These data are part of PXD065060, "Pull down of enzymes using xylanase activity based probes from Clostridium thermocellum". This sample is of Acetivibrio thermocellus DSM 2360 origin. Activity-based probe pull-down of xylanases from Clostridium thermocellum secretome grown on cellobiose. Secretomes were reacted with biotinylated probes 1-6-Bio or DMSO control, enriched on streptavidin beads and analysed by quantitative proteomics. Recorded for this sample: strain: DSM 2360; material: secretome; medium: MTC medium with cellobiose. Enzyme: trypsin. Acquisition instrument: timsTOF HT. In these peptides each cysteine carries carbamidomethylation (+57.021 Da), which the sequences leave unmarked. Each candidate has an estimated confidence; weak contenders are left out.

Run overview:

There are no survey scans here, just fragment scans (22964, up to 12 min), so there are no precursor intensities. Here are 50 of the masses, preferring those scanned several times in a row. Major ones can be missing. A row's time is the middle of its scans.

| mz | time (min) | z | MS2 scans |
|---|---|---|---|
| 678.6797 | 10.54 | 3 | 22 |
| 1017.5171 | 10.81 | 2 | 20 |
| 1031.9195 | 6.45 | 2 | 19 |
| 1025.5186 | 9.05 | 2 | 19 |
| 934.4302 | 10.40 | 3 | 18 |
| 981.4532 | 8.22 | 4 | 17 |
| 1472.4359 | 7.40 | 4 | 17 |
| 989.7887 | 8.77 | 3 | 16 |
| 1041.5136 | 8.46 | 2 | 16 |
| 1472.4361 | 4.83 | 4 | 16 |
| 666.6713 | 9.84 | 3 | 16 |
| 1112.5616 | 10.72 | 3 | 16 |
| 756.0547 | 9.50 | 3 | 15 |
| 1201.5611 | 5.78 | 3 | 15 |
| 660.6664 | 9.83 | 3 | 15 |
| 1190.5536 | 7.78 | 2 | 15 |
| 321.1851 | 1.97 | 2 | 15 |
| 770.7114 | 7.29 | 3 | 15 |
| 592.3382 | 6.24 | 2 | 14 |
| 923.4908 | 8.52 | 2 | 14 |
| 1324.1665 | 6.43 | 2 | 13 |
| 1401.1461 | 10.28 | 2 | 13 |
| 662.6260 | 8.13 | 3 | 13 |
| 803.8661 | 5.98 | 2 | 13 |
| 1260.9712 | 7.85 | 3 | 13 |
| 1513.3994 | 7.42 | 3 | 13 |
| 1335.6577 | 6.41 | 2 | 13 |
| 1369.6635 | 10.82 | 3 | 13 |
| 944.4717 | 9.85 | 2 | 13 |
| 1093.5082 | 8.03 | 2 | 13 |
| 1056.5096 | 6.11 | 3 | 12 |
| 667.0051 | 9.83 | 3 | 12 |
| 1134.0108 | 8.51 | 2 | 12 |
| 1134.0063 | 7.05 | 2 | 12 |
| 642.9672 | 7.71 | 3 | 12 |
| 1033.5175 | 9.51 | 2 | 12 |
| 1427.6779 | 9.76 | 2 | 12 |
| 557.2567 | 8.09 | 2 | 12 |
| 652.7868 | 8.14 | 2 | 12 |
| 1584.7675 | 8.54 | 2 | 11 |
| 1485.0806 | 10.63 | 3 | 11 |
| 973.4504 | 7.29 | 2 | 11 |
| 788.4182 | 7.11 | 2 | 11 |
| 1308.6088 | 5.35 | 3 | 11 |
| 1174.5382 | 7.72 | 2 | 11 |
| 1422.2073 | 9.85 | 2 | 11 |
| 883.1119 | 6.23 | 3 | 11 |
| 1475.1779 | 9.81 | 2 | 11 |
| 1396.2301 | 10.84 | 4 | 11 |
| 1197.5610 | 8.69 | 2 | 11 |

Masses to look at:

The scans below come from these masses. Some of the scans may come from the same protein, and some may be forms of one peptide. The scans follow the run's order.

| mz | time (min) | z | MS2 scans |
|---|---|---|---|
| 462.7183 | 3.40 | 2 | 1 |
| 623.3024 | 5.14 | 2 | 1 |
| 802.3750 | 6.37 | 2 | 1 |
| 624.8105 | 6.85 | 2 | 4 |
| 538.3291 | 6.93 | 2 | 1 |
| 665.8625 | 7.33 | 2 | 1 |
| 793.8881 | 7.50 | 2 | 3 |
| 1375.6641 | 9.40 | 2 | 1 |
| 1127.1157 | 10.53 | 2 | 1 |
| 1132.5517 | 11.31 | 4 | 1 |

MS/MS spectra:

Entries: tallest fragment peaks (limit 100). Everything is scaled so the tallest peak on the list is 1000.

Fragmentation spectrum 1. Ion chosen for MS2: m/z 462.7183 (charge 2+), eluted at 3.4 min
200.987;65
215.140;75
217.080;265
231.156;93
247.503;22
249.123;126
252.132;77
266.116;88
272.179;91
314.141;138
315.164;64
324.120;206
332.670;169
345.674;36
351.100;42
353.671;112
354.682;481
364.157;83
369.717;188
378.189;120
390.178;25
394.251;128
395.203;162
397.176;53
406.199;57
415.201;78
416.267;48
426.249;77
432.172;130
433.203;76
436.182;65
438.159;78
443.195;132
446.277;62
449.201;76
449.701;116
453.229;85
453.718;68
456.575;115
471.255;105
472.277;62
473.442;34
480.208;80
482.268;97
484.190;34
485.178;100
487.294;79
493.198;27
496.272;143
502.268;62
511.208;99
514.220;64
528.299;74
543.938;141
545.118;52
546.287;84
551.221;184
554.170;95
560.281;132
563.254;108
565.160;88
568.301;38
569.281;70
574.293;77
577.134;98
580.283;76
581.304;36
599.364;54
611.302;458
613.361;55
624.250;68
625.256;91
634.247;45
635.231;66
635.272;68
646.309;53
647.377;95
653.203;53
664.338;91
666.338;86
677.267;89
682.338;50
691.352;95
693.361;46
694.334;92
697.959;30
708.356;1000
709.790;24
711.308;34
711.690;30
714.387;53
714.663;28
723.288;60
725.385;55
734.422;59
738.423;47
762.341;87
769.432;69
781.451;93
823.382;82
Peaks accounted for:
m/z 217.080: b2
m/z 314.141: b3
m/z 345.674: y6-H2O²⁺
m/z 354.682: y6²⁺
m/z 453.718: parent-H2O²⁺
m/z 496.272: y4
m/z 611.302: y5
m/z 677.267: b6
m/z 708.356: y6
m/z 823.382: y7
Top candidate: TDPDTFTK
Chance of being right: 95%
Alternatives: -

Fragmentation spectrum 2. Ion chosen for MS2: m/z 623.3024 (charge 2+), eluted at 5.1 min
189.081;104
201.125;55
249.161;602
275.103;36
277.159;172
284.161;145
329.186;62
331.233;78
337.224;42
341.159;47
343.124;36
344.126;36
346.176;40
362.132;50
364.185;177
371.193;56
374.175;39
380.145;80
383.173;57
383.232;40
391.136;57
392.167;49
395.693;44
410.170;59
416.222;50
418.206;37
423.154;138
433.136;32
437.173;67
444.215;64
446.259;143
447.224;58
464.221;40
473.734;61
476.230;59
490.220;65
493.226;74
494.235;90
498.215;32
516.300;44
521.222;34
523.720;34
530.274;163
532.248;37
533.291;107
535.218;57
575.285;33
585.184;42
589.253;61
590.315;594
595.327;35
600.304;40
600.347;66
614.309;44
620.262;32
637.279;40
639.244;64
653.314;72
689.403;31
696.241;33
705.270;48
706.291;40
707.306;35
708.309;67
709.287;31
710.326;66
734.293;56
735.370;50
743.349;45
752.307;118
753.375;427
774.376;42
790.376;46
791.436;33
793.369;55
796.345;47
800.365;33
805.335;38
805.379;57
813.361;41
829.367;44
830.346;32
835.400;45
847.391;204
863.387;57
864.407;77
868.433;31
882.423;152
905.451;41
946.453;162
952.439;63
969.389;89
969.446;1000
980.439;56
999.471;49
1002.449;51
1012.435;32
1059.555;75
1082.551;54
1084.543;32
Peaks accounted for:
m/z 201.125: y2-NH3
m/z 249.161: a2
m/z 277.159: b2
m/z 331.233: y3
m/z 346.176: b3-H2O
m/z 362.132: internal-SEY-H2O
m/z 364.185: b3
m/z 380.145: internal-SEY
m/z 446.259: y4
m/z 476.230: y9-H2O²⁺
m/z 493.226: b4
m/z 533.291: y5
m/z 590.315: y6
m/z 735.370: y7-H2O
m/z 753.375: y7
m/z 864.407: y8-H2O
m/z 882.423: y8
m/z 952.439: y9-NH3
m/z 969.446: y9
m/z 1082.551: y10
Top candidate: YISEYGSDLAK
Chance of being right: 99%
Alternatives: -

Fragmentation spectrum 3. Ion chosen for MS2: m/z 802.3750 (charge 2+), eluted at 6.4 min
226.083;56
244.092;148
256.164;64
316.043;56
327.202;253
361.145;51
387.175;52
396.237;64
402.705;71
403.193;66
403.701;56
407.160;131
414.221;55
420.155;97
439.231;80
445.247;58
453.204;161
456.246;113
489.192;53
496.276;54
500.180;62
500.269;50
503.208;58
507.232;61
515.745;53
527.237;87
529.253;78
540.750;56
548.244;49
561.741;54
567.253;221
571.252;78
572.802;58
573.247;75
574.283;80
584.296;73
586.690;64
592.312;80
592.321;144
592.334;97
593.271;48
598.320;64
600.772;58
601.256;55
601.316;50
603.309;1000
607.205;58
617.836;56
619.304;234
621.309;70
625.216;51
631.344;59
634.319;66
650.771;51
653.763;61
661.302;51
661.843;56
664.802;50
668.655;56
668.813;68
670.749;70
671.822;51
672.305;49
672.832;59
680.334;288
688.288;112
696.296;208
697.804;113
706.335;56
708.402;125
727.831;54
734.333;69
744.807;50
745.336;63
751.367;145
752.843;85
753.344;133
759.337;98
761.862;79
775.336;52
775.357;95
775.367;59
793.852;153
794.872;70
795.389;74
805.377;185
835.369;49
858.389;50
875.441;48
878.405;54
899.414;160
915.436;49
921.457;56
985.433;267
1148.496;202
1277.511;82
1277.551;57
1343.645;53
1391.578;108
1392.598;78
Peaks accounted for:
m/z 327.202: b3
m/z 453.204: y3
m/z 456.246: b4
m/z 567.253: y4
m/z 619.304: b5
m/z 680.334: y5
m/z 696.296: y11²⁺
m/z 706.335: b6
m/z 734.333: y6-NH3
m/z 751.367: y6
m/z 752.843: y12²⁺
m/z 753.344: y12²⁺ 13C
m/z 793.852: parent-NH3²⁺
m/z 835.369: b7-H2O
m/z 985.433: y8
m/z 1148.496: y9
m/z 1277.551: y10
m/z 1391.578: y11
Top candidate: VLNEYSM(+15.99)ALNYDR
Chance of being right: 99%
Alternatives: -

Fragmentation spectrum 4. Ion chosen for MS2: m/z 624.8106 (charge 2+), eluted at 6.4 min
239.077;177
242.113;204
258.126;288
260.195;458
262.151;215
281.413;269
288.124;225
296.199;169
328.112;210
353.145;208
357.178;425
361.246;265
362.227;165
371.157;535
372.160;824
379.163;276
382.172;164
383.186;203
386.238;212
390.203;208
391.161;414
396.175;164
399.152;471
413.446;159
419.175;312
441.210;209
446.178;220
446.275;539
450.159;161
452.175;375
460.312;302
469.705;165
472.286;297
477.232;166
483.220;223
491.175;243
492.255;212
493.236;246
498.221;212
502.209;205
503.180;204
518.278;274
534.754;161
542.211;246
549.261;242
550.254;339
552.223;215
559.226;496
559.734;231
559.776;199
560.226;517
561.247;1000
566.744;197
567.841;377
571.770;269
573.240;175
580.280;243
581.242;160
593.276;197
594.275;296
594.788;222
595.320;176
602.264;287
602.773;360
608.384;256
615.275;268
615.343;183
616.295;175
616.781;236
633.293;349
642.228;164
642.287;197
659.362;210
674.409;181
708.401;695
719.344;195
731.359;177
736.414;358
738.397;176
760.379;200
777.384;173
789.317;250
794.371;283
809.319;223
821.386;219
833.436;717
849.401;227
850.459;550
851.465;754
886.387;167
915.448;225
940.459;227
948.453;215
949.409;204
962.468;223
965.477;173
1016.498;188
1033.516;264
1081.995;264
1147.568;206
Peaks accounted for:
m/z 260.195: y2
m/z 361.246: y3
m/z 399.152: b4-NH3
m/z 460.312: y4
m/z 616.295: parent-NH3²⁺
m/z 642.228: b6
m/z 736.414: y6
m/z 789.317: b7
m/z 833.436: y7
m/z 962.468: y8
m/z 1016.498: y9-NH3
m/z 1033.516: y9
m/z 1147.568: y10
Top candidate: TNAEN(-17.03)EFVTIK
Chance of being right: 30%
Alternatives: -

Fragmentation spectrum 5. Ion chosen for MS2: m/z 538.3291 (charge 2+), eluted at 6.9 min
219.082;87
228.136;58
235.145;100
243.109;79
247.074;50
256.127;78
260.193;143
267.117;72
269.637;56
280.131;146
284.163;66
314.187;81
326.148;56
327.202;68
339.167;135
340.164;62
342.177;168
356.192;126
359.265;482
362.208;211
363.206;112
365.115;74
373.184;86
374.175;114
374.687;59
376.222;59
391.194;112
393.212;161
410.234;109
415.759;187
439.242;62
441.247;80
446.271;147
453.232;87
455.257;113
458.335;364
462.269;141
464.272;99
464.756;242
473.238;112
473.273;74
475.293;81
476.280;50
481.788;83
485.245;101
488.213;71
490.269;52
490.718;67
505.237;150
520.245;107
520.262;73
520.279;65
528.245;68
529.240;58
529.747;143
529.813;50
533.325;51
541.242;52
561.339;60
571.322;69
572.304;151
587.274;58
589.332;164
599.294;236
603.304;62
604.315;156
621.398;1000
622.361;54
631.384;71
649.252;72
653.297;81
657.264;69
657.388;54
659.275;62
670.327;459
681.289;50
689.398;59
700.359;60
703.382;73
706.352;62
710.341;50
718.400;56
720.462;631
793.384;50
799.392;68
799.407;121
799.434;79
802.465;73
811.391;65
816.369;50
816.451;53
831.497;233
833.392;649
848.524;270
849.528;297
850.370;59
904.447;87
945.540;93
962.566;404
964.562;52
Peaks accounted for:
m/z 228.136: b3
m/z 342.177: b4
m/z 359.265: y3
m/z 458.335: y4
m/z 488.213: b5-NH3
m/z 505.237: b5
m/z 529.813: parent-NH3²⁺
m/z 700.359: b7-NH3
m/z 831.497: y7-NH3
m/z 848.524: y7
Top candidate: GAVNYIVIVK
Chance of being right: 75%
Alternatives: -

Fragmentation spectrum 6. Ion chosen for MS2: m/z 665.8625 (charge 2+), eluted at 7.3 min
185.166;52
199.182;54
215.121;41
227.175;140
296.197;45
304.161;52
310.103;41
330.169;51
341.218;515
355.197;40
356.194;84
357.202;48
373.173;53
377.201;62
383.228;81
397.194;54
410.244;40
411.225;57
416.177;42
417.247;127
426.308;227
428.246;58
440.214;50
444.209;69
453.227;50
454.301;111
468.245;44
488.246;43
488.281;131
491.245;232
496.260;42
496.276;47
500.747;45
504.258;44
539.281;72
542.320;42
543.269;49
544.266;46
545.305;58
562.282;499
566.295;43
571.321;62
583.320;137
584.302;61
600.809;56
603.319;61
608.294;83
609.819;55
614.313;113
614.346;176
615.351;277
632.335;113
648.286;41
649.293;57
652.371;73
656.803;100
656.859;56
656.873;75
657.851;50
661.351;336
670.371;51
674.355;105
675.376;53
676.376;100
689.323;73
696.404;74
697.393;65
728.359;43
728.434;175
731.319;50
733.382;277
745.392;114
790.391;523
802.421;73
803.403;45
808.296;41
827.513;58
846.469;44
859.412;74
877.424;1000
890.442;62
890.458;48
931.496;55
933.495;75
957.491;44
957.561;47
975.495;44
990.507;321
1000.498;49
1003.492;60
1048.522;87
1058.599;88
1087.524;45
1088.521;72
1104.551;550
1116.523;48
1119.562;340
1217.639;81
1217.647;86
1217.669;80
Peaks accounted for:
m/z 199.182: a2
m/z 227.175: b2
m/z 341.218: b3
m/z 377.201: y3
m/z 416.177: internal-ANTE
m/z 426.308: a4
m/z 428.246: internal-LNLS
m/z 444.209: internal-NLSE
m/z 454.301: b4
m/z 491.245: y4
m/z 544.266: y5-H2O
m/z 562.282: y5
m/z 600.809: y11-NH3²⁺
m/z 652.371: b6-H2O
m/z 656.859: parent-H2O²⁺
m/z 661.351: y6
m/z 670.371: b6
m/z 790.391: y7
m/z 859.412: y8-H2O
m/z 877.424: y8
m/z 990.507: y9
m/z 1087.524: y10-NH3
m/z 1104.551: y10
m/z 1217.639: y11
Top candidate: LLNLSEVANTEK
Chance of being right: 99%
Alternatives: -
Another precursor seems to contribute: NPDNSQWALER, charge 2, m/z 665.31; its peaks: y2 304.161, y3 417.247, y4 488.281, y6 802.421, y8 1003.492

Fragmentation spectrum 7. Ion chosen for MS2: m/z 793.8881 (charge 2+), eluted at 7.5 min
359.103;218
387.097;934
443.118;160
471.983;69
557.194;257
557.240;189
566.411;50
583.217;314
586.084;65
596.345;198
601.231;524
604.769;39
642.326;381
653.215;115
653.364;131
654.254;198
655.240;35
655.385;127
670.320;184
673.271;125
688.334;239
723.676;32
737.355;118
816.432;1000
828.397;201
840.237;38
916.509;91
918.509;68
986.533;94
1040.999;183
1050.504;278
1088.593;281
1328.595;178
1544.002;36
Peaks accounted for:
m/z 359.103: a3
m/z 387.097: b3
m/z 583.217: b5-H2O
m/z 596.345: y6
m/z 601.231: b5
m/z 653.364: y7
m/z 654.254: b6-H2O
m/z 655.240: b6-NH3
m/z 816.432: y8
m/z 986.533: y10
Top candidate: (-17.03)-QDCITAVYGAAHGIK
Chance of being right: 90%
Alternatives: -

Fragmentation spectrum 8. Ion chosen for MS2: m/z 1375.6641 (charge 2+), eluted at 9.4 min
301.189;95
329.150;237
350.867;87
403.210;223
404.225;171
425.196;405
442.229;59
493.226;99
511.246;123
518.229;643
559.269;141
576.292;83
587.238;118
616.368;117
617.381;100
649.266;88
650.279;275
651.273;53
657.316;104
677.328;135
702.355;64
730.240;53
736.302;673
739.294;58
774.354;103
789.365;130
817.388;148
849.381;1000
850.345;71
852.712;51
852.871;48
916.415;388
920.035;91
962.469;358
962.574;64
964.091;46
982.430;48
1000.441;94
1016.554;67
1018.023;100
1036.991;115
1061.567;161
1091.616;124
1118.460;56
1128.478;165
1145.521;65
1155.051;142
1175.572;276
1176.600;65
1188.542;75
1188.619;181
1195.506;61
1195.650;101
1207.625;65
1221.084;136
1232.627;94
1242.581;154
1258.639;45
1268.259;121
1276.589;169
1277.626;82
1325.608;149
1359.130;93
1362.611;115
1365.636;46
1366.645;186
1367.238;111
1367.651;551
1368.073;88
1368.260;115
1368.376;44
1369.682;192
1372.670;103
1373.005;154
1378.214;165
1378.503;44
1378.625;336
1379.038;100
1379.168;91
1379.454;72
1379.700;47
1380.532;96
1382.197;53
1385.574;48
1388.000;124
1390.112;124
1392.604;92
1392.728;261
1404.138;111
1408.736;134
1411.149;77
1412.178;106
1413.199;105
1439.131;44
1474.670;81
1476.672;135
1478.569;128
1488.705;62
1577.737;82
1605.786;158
Peaks accounted for:
m/z 329.150: b3
m/z 403.210: y3
m/z 425.196: b4-NH3
m/z 442.229: b4
m/z 511.246: b5-H2O
m/z 518.229: y4
m/z 649.266: y5
m/z 657.316: b6
m/z 736.302: y6
m/z 849.381: y7
m/z 916.415: b8
m/z 962.469: y8
m/z 1000.441: b9-NH3
m/z 1128.478: b10-NH3
m/z 1145.521: b10
m/z 1155.051: y20²⁺
m/z 1175.572: y10
m/z 1258.639: y11-H2O
m/z 1366.645: parent-H2O²⁺
m/z 1474.670: b13
m/z 1605.786: y14
Top candidate: QAELSQMQTQISETNVILSMDNNR
Chance of being right: 99%
Alternatives: -

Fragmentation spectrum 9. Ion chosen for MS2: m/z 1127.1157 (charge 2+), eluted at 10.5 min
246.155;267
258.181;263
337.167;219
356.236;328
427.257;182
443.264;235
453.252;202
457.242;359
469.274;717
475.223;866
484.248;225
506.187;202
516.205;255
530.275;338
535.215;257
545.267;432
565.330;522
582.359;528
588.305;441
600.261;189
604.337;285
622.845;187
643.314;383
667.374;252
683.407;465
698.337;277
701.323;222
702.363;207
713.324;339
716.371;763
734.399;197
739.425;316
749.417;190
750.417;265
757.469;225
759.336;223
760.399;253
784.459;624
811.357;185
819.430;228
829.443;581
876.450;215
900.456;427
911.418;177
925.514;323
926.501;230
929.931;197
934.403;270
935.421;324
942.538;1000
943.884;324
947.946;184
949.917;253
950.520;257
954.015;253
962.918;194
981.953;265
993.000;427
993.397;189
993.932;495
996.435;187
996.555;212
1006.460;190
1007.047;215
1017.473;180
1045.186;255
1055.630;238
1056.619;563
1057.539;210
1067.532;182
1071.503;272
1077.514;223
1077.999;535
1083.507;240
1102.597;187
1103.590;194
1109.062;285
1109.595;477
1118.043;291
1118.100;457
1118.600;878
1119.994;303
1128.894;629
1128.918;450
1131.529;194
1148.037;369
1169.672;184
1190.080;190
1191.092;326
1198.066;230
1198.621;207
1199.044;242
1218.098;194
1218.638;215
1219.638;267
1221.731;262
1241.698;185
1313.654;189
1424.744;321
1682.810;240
Peaks accounted for:
m/z 246.155: y2
m/z 469.274: b4
m/z 475.223: y4
m/z 565.330: b5-NH3
m/z 582.359: b5
m/z 588.305: y5
m/z 683.407: b6
m/z 716.371: y6
m/z 784.459: b7
m/z 829.443: y7
m/z 925.514: y8-NH3
m/z 942.538: y8
m/z 1055.630: y9
m/z 1067.532: b10-NH3
m/z 1118.100: parent-H2O²⁺
m/z 1118.600: parent-NH3²⁺
m/z 1169.672: y10
m/z 1198.621: b11
Top candidate: QILNLTTDNANILLQIDNAR
Chance of being right: 99%
Alternatives: -

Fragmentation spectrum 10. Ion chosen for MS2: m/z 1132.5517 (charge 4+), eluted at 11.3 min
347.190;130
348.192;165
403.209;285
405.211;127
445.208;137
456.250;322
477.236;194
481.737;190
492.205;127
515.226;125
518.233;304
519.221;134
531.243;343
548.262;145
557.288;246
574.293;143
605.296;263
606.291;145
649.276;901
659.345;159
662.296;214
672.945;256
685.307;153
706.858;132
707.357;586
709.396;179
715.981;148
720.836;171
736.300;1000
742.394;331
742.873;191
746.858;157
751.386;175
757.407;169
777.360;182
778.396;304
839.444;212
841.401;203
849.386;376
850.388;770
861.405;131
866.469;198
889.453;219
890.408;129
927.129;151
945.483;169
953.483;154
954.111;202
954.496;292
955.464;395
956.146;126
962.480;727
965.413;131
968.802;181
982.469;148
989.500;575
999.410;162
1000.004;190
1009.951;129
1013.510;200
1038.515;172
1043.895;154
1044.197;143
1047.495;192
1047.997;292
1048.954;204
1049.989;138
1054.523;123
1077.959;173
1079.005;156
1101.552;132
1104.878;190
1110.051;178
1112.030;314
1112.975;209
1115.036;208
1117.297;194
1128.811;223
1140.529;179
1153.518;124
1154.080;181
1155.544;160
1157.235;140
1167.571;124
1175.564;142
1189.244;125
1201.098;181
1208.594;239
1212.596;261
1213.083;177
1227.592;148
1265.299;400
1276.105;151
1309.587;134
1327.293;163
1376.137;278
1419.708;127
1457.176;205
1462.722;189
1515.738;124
Relative to scan 8, this peptide measures about 1776.86 Da heavier. Shared peaks include that scan's y3, y4, y5, y6, y7, y8 and y10.
Peaks accounted for:
m/z 348.192: internal-ALY
m/z 403.209: y3
m/z 405.211: internal-LYQ
m/z 456.250: b4
m/z 477.236: internal-DFLT
m/z 481.737: y8²⁺
m/z 492.205: internal-YQAE
m/z 518.233: y4
m/z 649.276: y5
m/z 736.300: y6
m/z 746.858: y13²⁺
m/z 841.401: b7
m/z 849.386: y7
m/z 954.496: b8
m/z 962.480: y8
m/z 1038.515: y18-H2O²⁺
m/z 1047.495: y18²⁺
m/z 1047.997: y18²⁺ 13C
m/z 1175.564: y10
m/z 1276.105: y22²⁺
m/z 1457.176: y25²⁺
Top candidate: LDNLQQEIDFLTALYQAELSQMQTQISETNVILSMDNNR
Chance of being right: 90%
Alternatives: -

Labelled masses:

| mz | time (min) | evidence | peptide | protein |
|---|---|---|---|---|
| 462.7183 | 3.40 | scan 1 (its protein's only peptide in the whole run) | TDPDTFTK | Extracellular solute-binding protein family 3 (A3DFR7) (rests on one peptide) |
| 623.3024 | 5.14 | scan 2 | YISEYGSDLAK | pfp |
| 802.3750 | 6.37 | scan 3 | VLNEYSM(+15.99)ALNYDR | ABC-type uncharacterized transport system (A3DIX8) |
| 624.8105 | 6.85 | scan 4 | TNAEN(-17.03)EFVTIK (only a guess) | KRT1 of Homo sapiens (or a close relative), a contaminant, if the peptide is right |
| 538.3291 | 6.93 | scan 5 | GAVNYIVIVK (uncertain) | Pectinesterase (A3DJL8), if the peptide is right |
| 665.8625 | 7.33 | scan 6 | LLNLSEVANTEK | pfp |
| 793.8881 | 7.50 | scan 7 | (-17.03)-QDCITAVYGAAHGIK | pfp |
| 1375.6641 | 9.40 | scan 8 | QAELSQMQTQISETNVILSMDNNR | KRT1 of Homo sapiens (or a close relative), a contaminant |
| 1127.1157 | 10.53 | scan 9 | QILNLTTDNANILLQIDNAR | KRT10 of Homo sapiens (or a close relative), a contaminant |
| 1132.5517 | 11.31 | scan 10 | LDNLQQEIDFLTALYQAELSQMQTQISETNVILSMDNNR | KRT1 of Homo sapiens (or a close relative), a contaminant |

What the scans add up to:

- Scans 2, 6 and 7: 3 peptides of Pyrophosphate--fructose 6-phosphate 1-phosphotransferase (pfp, A3DCA6). These scans cover residues 34-48, 254-264 and 353-364 of its 415 residues.
- Scans 8 and 10: 2 peptides of Keratin, type II cytoskeletal 1 (KRT1, P04264, Homo sapiens), a common contaminant. These scans cover residues 305-343 of its 644 residues. Scan 4 may belong here too.